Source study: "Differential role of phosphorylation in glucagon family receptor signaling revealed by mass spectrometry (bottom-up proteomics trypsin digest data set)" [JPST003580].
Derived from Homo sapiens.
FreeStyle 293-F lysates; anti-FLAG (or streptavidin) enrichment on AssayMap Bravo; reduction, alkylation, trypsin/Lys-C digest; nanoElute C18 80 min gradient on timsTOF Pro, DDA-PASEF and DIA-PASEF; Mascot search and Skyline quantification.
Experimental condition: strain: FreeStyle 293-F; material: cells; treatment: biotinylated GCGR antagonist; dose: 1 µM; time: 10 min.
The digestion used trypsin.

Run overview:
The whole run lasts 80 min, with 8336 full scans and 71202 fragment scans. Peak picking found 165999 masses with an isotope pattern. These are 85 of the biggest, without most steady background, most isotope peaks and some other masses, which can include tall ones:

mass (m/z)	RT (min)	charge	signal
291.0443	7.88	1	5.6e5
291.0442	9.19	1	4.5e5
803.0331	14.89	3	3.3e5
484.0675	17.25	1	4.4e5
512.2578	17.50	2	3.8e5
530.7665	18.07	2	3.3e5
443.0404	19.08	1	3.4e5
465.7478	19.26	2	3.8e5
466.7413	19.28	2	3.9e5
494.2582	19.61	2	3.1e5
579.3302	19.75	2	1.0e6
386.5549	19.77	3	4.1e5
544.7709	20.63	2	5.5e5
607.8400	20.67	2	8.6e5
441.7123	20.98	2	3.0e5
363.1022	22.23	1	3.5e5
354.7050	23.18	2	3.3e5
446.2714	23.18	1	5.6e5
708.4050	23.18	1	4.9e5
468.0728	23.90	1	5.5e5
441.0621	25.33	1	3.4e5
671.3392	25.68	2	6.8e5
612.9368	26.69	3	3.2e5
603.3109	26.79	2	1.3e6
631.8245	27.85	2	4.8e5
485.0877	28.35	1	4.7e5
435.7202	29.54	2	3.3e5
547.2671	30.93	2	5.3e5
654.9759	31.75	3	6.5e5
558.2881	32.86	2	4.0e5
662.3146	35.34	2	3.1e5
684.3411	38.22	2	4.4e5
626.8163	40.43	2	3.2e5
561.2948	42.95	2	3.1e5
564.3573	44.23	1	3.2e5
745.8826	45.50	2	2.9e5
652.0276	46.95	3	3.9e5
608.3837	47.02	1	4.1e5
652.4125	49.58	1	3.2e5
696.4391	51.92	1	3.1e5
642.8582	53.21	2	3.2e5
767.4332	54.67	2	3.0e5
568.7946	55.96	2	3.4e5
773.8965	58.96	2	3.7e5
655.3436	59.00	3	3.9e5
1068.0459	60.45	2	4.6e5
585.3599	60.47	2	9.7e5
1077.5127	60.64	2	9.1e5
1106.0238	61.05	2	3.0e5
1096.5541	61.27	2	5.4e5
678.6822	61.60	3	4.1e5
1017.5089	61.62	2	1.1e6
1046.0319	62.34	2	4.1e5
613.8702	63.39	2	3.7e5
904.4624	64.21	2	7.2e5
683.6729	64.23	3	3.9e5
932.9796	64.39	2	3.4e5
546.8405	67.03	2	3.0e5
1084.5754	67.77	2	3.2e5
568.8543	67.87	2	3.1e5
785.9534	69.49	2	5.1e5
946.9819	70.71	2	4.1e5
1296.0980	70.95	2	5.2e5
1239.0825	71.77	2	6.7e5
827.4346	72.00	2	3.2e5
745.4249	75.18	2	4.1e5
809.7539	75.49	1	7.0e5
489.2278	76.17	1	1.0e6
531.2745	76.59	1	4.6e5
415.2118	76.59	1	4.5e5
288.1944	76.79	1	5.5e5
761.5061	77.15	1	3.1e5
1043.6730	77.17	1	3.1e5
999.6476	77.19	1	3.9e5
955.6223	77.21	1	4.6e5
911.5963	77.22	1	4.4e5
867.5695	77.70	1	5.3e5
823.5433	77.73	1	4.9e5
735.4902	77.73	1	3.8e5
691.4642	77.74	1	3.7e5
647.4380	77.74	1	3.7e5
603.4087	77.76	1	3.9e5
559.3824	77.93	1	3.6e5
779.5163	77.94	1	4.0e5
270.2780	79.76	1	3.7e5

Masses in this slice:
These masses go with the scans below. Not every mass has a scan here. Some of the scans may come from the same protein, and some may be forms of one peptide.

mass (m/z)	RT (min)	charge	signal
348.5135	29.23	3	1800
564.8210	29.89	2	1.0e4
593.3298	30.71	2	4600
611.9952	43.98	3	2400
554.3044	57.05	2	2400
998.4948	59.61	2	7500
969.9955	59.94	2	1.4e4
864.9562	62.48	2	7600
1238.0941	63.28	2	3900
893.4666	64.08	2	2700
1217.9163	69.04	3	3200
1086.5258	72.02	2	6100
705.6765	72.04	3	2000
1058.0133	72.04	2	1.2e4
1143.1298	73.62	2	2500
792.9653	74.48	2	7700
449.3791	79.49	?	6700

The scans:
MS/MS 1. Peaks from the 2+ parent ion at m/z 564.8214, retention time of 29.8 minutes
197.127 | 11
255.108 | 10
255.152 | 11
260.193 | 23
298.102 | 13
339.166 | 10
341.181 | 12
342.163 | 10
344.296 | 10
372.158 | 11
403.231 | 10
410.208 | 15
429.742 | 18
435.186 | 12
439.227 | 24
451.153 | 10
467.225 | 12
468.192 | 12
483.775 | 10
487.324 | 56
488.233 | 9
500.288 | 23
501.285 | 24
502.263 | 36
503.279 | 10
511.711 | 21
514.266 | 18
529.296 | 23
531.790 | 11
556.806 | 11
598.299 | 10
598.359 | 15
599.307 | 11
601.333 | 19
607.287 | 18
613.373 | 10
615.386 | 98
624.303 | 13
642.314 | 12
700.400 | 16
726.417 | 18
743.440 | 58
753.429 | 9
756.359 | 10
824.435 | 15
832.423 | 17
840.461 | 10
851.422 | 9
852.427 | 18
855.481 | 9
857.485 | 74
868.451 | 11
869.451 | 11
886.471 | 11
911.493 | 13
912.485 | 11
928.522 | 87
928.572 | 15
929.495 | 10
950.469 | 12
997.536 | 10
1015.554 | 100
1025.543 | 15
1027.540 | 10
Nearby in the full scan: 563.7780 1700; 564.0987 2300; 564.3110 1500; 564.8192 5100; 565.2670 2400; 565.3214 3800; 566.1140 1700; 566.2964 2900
Shortlist:
1. LSANQQNILK (99%)
From: Transmembrane protein 33 (TMEM33, P57088)
Matched peaks:
260.193,y2
487.324,y4
615.386,y5
743.440,y6
857.485,y7
928.522,y8
1015.554,y9
514.266,b5
642.314,b6
756.359,b7
869.451,b8
598.359,y5-NH3
726.417,y6-NH3
840.461,y7-NH3
911.493,y8-NH3
997.536,y9-H2O
624.303,b6-H2O
852.427,b8-NH3

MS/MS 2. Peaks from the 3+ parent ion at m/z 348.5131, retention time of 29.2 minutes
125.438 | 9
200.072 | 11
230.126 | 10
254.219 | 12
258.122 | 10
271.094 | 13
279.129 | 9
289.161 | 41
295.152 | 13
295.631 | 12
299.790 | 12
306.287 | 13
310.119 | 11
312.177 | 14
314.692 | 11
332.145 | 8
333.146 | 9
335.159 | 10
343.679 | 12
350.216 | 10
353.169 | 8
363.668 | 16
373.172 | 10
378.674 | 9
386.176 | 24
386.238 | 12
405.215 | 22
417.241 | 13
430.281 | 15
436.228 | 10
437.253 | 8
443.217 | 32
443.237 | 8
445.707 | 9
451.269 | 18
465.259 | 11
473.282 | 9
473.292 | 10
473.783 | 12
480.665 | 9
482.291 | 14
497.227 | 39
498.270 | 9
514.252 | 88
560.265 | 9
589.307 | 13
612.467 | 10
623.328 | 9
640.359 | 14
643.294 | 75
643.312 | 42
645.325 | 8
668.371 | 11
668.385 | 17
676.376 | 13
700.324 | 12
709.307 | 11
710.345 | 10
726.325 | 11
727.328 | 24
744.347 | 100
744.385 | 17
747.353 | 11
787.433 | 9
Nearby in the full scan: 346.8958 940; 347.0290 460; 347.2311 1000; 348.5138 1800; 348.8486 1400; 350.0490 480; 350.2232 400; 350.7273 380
Shortlist:
1. VSITEAMHR (90%)
From: Plectin (PLEC, Q15149)
Matched peaks:
312.177,y2
443.217,y3
514.252,y4
643.294,y5
744.347,y6
295.152,y2-NH3
497.227,y4-NH3
726.325,y6-H2O
727.328,y6-NH3
363.668,y6-H2O^2

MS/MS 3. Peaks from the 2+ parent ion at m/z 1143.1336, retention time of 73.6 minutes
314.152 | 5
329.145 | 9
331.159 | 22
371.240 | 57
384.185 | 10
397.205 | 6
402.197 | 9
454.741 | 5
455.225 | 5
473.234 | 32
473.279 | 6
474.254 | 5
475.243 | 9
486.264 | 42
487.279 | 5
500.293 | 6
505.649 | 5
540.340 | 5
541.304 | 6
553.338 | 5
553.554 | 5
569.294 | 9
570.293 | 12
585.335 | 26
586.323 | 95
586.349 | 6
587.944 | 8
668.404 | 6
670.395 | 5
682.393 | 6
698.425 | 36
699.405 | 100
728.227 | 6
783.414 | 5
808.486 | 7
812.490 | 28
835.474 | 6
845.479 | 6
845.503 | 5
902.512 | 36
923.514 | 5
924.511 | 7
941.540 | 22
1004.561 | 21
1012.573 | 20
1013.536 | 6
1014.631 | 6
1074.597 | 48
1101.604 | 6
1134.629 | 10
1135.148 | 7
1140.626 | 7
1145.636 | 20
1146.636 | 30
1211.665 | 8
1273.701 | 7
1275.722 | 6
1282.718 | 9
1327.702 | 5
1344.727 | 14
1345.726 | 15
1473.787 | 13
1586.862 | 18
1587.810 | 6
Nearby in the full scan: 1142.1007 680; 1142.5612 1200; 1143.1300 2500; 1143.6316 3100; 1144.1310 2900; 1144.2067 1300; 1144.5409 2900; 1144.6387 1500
Shortlist:
1. (+57.02)-ATTAALLLEAQAATGFLVDPVR (70%)
From: Plectin (PLEC, Q15149), if the peptide is right
Matched peaks:
371.240,y3
486.264,y4
585.335,y5
698.425,y6
845.479,y7
902.512,y8
1074.597,y10
1145.636,y11
1273.701,y12
1344.727,y13
1473.787,y14
1586.862,y15
331.159,b3
402.197,b4
473.234,b5
586.323,b6
699.405,b7
812.490,b8
941.540,b9
1012.573,b10
1140.626,b11
1211.665,b12
1282.718,b13
1327.702,y13-NH3
384.185,b4-H2O
455.225,b5-H2O
923.514,b9-H2O
1134.629,precursor-NH3^2
329.145,internal EAQ
1345.726,y13 13C

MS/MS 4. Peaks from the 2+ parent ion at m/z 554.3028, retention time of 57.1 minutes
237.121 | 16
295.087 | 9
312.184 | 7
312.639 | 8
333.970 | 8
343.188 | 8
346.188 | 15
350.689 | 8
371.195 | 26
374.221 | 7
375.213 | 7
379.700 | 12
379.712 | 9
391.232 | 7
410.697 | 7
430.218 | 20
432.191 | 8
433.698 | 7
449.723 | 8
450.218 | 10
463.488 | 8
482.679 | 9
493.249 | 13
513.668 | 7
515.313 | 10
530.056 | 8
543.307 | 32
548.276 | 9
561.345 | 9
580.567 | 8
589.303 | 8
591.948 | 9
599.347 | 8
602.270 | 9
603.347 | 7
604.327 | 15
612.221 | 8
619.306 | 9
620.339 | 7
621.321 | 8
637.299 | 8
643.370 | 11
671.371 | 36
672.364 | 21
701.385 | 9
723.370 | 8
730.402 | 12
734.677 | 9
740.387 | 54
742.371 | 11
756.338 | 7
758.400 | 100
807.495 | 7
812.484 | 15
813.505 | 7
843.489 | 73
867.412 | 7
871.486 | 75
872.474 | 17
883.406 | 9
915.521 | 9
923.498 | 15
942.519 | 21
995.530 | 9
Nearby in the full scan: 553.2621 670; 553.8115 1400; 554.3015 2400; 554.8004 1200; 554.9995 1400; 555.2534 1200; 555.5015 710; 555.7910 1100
Shortlist:
1. RLC(+57.02)LQSIAF (99%)
From: Transmembrane protein 33 (TMEM33, P57088)
Matched peaks:
237.121,y2
430.218,b3
543.307,b4
671.371,b5
758.400,b6
379.700,b6^2
871.486,b7
942.519,b8
548.276,y5-NH3
740.387,b6-H2O
371.195,b6-NH3^2
515.313,a4
643.370,a5
730.402,a6
843.489,a7

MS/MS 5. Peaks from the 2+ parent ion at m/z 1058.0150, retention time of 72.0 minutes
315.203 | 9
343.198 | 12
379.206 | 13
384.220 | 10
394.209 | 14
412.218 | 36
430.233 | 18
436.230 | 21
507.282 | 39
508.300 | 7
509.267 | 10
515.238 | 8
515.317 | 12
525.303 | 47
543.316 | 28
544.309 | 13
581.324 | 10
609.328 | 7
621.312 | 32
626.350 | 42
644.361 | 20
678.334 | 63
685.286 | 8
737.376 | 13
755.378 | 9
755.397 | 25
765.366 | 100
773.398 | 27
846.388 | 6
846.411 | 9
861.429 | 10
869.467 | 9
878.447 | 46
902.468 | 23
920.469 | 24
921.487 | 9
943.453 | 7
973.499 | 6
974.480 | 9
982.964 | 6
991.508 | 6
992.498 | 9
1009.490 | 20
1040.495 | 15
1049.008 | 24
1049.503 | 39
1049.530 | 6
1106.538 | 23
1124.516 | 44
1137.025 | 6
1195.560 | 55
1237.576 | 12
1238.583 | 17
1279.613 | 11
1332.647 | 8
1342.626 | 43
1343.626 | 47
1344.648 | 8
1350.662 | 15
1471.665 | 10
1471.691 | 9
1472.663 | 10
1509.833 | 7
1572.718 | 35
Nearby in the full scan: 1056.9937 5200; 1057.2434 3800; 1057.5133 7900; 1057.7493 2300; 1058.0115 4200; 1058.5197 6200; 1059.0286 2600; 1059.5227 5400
Shortlist:
1. AGTLSITEFADMLSGNAGGFR (99%)
From: Plectin (PLEC, Q15149)
Matched peaks:
379.206,y3
436.230,y4
621.312,y6
678.334,y7
765.366,y8
878.447,y9
1009.490,y10
1124.516,y11
1195.560,y12
1342.626,y13
1471.665,y14
1572.718,y15
943.453,y18^2
343.198,b4
430.233,b5
543.316,b6
644.361,b7
773.398,b8
920.469,b9
991.508,b10
1106.538,b11
1237.576,b12
1350.662,b13
861.429,y9-NH3
412.218,b5-H2O
525.303,b6-H2O
626.350,b7-H2O
755.397,b8-H2O
902.468,b9-H2O
973.499,b10-H2O
1332.647,b13-H2O
315.203,a4
515.317,a6
1049.008,precursor-H2O^2
1049.503,precursor-NH3^2
1238.583,b12 13C
1343.626,y13 13C
1472.663,y14 13C

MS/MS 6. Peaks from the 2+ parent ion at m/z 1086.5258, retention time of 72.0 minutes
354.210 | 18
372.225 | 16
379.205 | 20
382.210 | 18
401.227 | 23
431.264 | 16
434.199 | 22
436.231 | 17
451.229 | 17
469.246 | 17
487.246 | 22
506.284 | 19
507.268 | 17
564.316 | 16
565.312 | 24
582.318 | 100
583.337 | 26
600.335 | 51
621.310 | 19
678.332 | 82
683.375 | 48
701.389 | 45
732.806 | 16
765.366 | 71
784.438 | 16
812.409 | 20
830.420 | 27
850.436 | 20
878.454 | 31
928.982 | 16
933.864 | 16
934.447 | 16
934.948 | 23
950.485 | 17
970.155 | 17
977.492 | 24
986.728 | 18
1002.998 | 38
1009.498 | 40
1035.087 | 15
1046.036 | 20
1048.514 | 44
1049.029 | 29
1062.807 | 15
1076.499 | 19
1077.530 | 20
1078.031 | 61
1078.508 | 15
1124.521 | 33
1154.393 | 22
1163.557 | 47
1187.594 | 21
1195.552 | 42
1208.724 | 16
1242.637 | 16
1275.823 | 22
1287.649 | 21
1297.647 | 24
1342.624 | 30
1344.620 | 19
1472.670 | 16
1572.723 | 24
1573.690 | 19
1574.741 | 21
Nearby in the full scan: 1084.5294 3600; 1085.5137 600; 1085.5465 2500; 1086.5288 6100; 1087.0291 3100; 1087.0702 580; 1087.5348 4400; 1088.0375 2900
Compared with scan 5, the neutral mass is about 57.02 Da heavier. The peaks in common include that scan's y7, y8, y9, y10, y11, y12, y13 and y15. Shifted by that mass: scan 5's b5 to 487.246, b6 to 600.335, b7 to 701.389, b8 to 830.420, b9 to 977.492.
Shortlist:
1. (+57.02)-AGTLSITEFADMLSGNAGGFR (75%)
From: Plectin (PLEC, Q15149), if the peptide is right
Matched peaks:
379.205,y3
436.231,y4
507.268,y5
621.310,y6
678.332,y7
765.366,y8
878.454,y9
1009.498,y10
1124.521,y11
1195.552,y12
1342.624,y13
1572.723,y15
487.246,b5
600.335,b6
701.389,b7
830.420,b8
977.492,b9
1048.514,b10
1163.557,b11
934.447,y18-H2O^2
934.948,y18-NH3^2
382.210,b4-H2O
469.246,b5-H2O
582.318,b6-H2O
683.375,b7-H2O
812.409,b8-H2O
1077.530,precursor-H2O^2

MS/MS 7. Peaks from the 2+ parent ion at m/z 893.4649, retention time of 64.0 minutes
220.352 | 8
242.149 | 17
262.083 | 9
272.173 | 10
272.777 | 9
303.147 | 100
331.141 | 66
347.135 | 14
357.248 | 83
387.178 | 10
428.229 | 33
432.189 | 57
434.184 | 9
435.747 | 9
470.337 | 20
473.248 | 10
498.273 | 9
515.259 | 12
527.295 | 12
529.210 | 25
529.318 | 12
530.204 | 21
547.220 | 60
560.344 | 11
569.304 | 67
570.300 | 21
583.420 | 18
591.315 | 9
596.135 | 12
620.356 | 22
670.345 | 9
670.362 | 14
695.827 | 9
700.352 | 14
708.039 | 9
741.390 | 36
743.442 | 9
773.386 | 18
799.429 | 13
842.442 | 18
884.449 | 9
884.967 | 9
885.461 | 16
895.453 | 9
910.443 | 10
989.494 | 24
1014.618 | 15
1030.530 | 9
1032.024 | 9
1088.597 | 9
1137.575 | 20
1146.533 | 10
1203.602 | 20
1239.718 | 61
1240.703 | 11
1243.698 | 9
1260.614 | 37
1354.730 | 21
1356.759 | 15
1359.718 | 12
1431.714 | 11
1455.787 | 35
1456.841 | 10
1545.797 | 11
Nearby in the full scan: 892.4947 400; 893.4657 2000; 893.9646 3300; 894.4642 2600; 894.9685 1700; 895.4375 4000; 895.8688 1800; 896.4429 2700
Shortlist:
1. (+57.02)-C(+57.02)ITDPQTGLC(+57.02)LLPLK (75%)
From: Plectin (PLEC, Q15149), if the peptide is right
Matched peaks:
357.248,y3
470.337,y4
583.420,y5
743.442,y6
1014.618,y9
1239.718,y11
620.356,y11^2
1354.730,y12
1455.787,y13
331.141,b2
432.189,b3
547.220,b4
529.210,b4-H2O
303.147,a2
884.449,precursor-H2O^2
884.967,precursor-NH3^2
885.461,precursor-NH3^2 13C

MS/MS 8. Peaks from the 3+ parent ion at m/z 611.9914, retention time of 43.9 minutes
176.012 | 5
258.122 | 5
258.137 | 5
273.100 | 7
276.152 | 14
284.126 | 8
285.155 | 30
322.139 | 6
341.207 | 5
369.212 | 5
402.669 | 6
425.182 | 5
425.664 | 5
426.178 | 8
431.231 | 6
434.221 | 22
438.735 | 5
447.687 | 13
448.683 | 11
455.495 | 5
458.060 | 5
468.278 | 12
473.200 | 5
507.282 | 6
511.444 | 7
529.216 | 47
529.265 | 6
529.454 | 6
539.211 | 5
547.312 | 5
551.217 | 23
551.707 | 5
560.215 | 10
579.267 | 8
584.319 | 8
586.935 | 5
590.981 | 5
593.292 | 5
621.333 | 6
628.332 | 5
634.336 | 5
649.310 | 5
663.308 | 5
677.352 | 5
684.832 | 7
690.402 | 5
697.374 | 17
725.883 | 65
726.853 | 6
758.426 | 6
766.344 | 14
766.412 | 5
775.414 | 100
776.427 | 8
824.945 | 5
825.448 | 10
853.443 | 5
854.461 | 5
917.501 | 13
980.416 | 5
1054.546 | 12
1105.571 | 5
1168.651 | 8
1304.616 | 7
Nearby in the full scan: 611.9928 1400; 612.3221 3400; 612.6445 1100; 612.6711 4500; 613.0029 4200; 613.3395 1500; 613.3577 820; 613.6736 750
Shortlist: not identified

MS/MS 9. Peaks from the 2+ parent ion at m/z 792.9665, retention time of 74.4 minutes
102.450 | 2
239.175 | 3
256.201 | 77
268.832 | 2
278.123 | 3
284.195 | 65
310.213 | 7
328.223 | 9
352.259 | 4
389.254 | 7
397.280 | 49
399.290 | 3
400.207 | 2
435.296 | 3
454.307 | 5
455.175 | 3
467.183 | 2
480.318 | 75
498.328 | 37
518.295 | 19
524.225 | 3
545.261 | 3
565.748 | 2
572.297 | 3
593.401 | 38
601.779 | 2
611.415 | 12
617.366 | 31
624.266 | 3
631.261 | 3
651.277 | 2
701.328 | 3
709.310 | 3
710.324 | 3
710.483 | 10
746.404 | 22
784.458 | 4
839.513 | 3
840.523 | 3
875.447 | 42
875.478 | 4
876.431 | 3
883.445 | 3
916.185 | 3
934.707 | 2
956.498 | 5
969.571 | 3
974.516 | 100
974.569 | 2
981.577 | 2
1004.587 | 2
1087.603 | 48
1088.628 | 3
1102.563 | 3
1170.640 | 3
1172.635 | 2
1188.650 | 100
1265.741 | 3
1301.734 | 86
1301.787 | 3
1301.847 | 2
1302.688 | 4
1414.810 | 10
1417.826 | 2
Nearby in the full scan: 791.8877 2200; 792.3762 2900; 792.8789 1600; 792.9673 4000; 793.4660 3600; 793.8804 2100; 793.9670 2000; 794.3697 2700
Shortlist:
1. (+57.02)-ILITIVEEVETLR (90%)
From: Plectin (PLEC, Q15149)
Matched peaks:
389.254,y3
518.295,y4
617.366,y5
746.404,y6
875.447,y7
974.516,y8
1087.603,y9
1188.650,y10
1301.734,y11
1414.810,y12
284.195,b2
397.280,b3
498.328,b4
611.415,b5
710.483,b6
839.513,b7
956.498,y8-H2O
1170.640,y10-H2O
480.318,b4-H2O
593.401,b5-H2O
256.201,a2
784.458,precursor-NH3^2
310.213,internal LIT-H2O
328.223,internal LIT

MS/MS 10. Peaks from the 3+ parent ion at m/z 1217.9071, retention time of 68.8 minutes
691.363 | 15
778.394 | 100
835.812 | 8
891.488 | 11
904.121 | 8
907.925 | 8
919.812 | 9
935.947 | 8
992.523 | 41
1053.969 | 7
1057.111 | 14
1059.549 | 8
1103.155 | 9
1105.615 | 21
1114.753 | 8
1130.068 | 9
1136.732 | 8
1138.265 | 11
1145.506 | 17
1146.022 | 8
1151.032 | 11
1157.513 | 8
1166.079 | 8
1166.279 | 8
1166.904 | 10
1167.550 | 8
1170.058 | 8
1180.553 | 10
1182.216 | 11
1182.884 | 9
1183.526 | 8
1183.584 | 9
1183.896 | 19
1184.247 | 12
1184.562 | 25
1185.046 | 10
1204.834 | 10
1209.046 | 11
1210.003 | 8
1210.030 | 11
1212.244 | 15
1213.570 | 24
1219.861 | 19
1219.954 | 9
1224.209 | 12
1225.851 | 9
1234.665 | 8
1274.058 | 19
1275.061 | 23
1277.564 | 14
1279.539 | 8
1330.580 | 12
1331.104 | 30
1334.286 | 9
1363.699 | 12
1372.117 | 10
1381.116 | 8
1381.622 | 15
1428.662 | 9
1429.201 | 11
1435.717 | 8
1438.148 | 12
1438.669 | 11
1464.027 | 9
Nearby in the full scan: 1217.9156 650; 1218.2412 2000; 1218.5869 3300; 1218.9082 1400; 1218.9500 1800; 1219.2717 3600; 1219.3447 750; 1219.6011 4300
Shortlist: not identified

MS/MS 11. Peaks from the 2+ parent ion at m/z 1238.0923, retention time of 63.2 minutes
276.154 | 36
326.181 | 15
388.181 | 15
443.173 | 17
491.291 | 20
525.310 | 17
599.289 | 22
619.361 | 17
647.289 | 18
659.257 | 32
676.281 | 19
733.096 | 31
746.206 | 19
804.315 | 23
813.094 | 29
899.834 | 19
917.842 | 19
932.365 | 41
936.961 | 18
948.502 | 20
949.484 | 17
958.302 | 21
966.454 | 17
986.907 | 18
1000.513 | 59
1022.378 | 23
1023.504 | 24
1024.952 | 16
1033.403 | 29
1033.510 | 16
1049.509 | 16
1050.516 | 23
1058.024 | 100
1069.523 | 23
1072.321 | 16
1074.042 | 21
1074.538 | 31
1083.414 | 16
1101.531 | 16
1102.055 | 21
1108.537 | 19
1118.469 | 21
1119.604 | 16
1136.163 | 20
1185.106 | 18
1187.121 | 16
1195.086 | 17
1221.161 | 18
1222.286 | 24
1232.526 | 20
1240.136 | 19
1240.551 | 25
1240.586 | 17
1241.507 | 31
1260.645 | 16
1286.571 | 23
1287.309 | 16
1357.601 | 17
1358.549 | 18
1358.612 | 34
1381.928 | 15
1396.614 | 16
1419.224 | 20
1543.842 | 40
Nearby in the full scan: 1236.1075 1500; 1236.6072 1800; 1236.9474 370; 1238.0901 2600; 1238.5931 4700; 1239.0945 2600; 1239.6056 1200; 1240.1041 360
Shortlist:
1. SWSDPTEETGPVAGILDTETLEK (40%)
From: Plectin (PLEC, Q15149), if the peptide is right
Matched peaks:
276.154,y2
948.502,y8
1543.842,y15
1000.513,y19^2
1058.024,y20^2
1101.531,y21^2
932.365,b8
1033.403,b9
1286.571,b12
1357.601,b13
1049.509,y20-NH3^2
1396.614,b14-H2O

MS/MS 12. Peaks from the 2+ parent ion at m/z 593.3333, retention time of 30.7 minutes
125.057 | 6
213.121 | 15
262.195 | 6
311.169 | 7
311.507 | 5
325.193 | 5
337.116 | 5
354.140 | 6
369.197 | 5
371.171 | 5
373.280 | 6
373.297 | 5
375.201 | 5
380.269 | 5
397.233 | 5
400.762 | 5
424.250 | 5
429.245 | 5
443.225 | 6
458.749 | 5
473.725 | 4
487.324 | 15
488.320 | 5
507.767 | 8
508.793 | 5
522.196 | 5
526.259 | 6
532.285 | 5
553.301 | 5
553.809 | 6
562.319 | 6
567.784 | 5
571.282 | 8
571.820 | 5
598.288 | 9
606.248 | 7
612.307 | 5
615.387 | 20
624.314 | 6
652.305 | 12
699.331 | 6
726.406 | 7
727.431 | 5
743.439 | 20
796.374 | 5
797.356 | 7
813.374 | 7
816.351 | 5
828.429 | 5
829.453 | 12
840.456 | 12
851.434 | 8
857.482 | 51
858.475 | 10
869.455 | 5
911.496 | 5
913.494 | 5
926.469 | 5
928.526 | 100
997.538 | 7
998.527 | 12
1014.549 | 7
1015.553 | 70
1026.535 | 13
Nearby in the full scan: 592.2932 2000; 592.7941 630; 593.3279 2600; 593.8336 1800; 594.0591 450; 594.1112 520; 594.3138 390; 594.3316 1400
Relative to scan 1, this peptide measures about 57.02 Da heavier. Recurring here: scan 1's y4, y5, y6, y7, y8 and y9. Shifted by that mass: that scan's b5 to 571.282, b8 to 926.469.
Shortlist:
1. (+57.02)-LSANQQNILK (90%)
From: Transmembrane protein 33 (TMEM33, P57088)
Matched peaks:
373.280,y3
487.324,y4
615.387,y5
743.439,y6
857.482,y7
429.245,y7^2
928.526,y8
1015.553,y9
443.225,b4
571.282,b5
926.469,b8
726.406,y6-NH3
840.456,y7-NH3
911.496,y8-NH3
997.538,y9-H2O
998.527,y9-NH3
311.169,b3-H2O

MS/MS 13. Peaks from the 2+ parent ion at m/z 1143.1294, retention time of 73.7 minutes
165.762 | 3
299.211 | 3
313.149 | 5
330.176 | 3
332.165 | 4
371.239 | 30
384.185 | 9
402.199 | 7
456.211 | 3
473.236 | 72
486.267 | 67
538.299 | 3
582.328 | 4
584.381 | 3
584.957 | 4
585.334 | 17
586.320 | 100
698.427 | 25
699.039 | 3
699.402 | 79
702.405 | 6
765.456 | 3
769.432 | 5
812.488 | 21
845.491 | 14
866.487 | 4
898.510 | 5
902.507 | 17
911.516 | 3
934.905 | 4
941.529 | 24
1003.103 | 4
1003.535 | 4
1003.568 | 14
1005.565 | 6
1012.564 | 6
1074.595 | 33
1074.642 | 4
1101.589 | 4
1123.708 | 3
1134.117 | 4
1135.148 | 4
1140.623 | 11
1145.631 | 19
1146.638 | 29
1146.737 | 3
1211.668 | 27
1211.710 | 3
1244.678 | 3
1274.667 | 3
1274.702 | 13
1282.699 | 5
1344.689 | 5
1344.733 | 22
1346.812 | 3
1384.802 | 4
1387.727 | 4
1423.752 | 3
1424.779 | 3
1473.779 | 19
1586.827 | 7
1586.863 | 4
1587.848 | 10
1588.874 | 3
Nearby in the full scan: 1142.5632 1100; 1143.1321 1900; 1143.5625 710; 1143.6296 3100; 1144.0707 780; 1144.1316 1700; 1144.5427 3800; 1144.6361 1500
Shortlist:
1. (+57.02)-ATTAALLLEAQAATGFLVDPVR (75%)
From: Plectin (PLEC, Q15149), if the peptide is right
Matched peaks:
371.239,y3
486.267,y4
585.334,y5
698.427,y6
845.491,y7
902.507,y8
1003.568,y9
1074.595,y10
1145.631,y11
1344.733,y13
1473.779,y14
1586.863,y15
402.199,b4
473.236,b5
586.320,b6
699.402,b7
812.488,b8
941.529,b9
1012.564,b10
1140.623,b11
1211.668,b12
1282.699,b13
1587.848,b16
898.510,y17-NH3^2
313.149,b3-H2O
384.185,b4-H2O
1423.752,b15-NH3
1134.117,precursor-H2O^2

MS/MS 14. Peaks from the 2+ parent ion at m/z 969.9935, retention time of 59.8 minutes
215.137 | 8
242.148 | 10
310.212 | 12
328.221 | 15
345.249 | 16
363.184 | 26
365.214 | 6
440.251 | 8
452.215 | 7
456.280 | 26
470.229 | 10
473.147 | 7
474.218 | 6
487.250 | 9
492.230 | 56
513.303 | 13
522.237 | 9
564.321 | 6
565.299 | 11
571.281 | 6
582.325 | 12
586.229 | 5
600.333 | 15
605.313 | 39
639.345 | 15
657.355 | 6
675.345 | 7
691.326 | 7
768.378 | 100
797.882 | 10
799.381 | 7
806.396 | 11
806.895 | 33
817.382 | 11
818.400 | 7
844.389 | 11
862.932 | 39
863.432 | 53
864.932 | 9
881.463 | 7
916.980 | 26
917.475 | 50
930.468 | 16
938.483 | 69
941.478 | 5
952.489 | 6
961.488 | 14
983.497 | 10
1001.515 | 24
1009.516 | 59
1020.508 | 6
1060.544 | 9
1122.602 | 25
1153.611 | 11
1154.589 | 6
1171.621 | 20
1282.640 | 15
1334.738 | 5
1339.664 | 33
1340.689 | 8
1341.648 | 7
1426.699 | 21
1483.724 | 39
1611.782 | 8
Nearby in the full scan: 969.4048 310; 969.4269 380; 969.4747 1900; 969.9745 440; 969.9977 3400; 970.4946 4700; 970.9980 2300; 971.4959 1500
Shortlist:
1. TLLQGSGC(+57.02)LAGIYLEDTK (99%)
From: Plectin (PLEC, Q15149)
Matched peaks:
363.184,y3
492.230,y4
605.313,y5
768.378,y6
881.463,y7
938.483,y8
1009.516,y9
1122.602,y10
1282.640,y11
1339.664,y12
1426.699,y13
1483.724,y14
1611.782,y15
806.396,y15^2
862.932,y16^2
215.137,b2
328.221,b3
456.280,b4
513.303,b5
600.333,b6
657.355,b7
817.382,b8
930.468,b9
1001.515,b10
1171.621,b12
474.218,y4-H2O
797.882,y15-NH3^2
310.212,b3-H2O
582.325,b6-H2O
639.345,b7-H2O
799.381,b8-H2O
983.497,b10-H2O
1153.611,b12-H2O
1154.589,b12-NH3
961.488,precursor-NH3^2
242.148,internal LQ
863.432,y16^2 13C

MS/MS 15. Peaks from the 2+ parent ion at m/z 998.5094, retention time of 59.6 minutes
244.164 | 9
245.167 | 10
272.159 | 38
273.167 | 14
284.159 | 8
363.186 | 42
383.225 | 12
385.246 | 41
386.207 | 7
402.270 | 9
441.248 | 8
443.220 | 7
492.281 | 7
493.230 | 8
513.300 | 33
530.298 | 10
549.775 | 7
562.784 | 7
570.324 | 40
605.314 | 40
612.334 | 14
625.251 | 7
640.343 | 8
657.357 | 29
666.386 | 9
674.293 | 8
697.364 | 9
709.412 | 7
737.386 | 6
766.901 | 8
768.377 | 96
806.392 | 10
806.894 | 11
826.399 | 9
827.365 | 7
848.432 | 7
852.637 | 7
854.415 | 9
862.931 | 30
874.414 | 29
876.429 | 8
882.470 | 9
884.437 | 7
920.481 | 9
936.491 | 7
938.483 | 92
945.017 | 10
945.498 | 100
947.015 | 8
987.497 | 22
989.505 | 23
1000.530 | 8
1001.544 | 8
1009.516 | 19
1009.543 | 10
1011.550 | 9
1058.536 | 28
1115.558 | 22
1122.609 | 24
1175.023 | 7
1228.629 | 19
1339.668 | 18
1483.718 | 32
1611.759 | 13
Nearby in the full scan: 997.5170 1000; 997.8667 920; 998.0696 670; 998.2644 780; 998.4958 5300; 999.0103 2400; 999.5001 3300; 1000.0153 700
Relative to scan 14, the neutral mass is about 57.03 Da heavier. The peaks in common include scan 14's y8, y9, y10, y12, y14, y15, y15^2 and y16^2. Moved by the same mass: scan 14's b3 to 385.246, b4 to 513.300, b5 to 570.324, b6 to 657.357, b8 to 874.414.
Shortlist:
1. (+57.02)-TLLQGSGC(+57.02)LAGIYLEDTK (75%)
From: Plectin (PLEC, Q15149), if the peptide is right
Matched peaks:
363.186,y3
605.314,y5
768.377,y6
938.483,y8
1009.516,y9
1122.609,y10
1339.668,y12
1483.718,y14
1611.759,y15
806.392,y15^2
862.931,y16^2
272.159,b2
385.246,b3
513.300,b4
570.324,b5
657.357,b6
874.414,b8
987.497,b9
1058.536,b10
1115.558,b11
1228.629,b12
920.481,y8-H2O
854.415,y16-NH3^2
640.343,b6-NH3
697.364,b7-NH3
244.164,a2
989.505,precursor-H2O^2
386.207,internal LQGS
806.894,y15^2 13C

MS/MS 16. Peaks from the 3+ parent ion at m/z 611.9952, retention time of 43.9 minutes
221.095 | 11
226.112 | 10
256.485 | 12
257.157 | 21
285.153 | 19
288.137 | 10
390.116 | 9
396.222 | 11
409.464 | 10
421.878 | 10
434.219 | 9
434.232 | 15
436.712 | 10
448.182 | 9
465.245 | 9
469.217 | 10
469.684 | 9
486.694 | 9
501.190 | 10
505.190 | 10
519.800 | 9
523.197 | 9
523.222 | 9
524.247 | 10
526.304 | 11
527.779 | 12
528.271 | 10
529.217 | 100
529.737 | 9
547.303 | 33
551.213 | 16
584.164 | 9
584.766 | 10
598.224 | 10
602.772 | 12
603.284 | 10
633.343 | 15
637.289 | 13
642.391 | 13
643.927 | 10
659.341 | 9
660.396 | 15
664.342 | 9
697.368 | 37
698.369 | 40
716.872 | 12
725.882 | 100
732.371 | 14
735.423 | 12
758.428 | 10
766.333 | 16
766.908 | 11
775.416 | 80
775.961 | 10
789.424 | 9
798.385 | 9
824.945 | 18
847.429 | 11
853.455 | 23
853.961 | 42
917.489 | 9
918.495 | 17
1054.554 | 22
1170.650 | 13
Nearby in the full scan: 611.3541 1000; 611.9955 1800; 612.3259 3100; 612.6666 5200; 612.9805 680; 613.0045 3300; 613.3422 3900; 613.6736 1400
Shortlist: no reliable match

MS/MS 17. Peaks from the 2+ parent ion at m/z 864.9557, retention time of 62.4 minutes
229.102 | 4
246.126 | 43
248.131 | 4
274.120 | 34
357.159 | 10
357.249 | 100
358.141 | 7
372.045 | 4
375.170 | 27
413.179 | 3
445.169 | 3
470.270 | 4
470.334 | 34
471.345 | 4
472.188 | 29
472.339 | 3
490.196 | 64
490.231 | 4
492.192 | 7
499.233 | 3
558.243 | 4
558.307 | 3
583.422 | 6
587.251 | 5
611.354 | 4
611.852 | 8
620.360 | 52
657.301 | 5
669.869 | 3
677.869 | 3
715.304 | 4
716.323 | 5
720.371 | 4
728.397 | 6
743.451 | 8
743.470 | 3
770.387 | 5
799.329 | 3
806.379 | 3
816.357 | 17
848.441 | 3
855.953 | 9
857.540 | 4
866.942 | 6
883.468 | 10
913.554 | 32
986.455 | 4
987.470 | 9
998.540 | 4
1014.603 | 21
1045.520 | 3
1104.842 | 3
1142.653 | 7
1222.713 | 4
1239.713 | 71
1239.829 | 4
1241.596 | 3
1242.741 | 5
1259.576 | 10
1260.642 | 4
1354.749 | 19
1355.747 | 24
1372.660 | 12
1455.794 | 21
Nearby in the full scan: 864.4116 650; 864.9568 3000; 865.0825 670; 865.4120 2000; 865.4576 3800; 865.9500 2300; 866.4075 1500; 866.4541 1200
Shortlist:
1. C(+57.02)ITDPQTGLC(+57.02)LLPLK (99%)
From: Plectin (PLEC, Q15149)
Matched peaks:
357.249,y3
470.334,y4
583.422,y5
743.451,y6
913.554,y8
1014.603,y9
1142.653,y10
1239.713,y11
620.360,y11^2
1354.749,y12
677.869,y12^2
1455.794,y13
728.397,y13^2
274.120,b2
375.170,b3
490.196,b4
587.251,b5
715.304,b6
816.357,b7
986.455,b9
1259.576,b11
1372.660,b12
611.354,y11-H2O^2
611.852,y11-NH3^2
357.159,b3-H2O
472.188,b4-H2O
799.329,b7-NH3
246.126,a2
855.953,precursor-H2O^2
657.301,internal PQTGLC(+57.02)
1355.747,y12 13C

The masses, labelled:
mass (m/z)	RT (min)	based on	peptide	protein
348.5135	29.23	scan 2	VSITEAMHR	PLEC
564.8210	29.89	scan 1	LSANQQNILK	TMEM33
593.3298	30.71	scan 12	(+57.02)-LSANQQNILK	TMEM33
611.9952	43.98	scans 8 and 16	unknown	-
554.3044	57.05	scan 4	RLC(+57.02)LQSIAF	TMEM33
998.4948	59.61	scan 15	(+57.02)-TLLQGSGC(+57.02)LAGIYLEDTK (uncertain)	PLEC, if the peptide is right
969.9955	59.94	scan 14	TLLQGSGC(+57.02)LAGIYLEDTK	PLEC
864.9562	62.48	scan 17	C(+57.02)ITDPQTGLC(+57.02)LLPLK	PLEC
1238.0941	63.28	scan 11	SWSDPTEETGPVAGILDTETLEK (only a guess)	PLEC, if the peptide is right
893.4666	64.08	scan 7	(+57.02)-C(+57.02)ITDPQTGLC(+57.02)LLPLK (uncertain)	PLEC, if the peptide is right
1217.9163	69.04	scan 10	unknown	-
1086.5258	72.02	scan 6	(+57.02)-AGTLSITEFADMLSGNAGGFR (uncertain)	PLEC, if the peptide is right
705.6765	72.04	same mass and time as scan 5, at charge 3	AGTLSITEFADMLSGNAGGFR	PLEC
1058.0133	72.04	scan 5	AGTLSITEFADMLSGNAGGFR	PLEC
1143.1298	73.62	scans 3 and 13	(+57.02)-ATTAALLLEAQAATGFLVDPVR (uncertain)	PLEC, if the peptide is right
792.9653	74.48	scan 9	(+57.02)-ILITIVEEVETLR	PLEC
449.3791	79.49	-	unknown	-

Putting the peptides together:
- Scans 1, 4 and 12: 2 peptides of Transmembrane protein 33 (TMEM33, P57088). These scans cover residues 149-158 and 230-238 of its 247 residues.
- Scans 2, 5, 9, 14 and 17: 5 peptides of Plectin (PLEC, Q15149). These scans cover residues 3424-3436, 3486-3503, 4245-4259, 4361-4381 and 4429-4437 of its 4684 residues. Scans 3, 6, 7, 11, 13 and 15 may belong here too.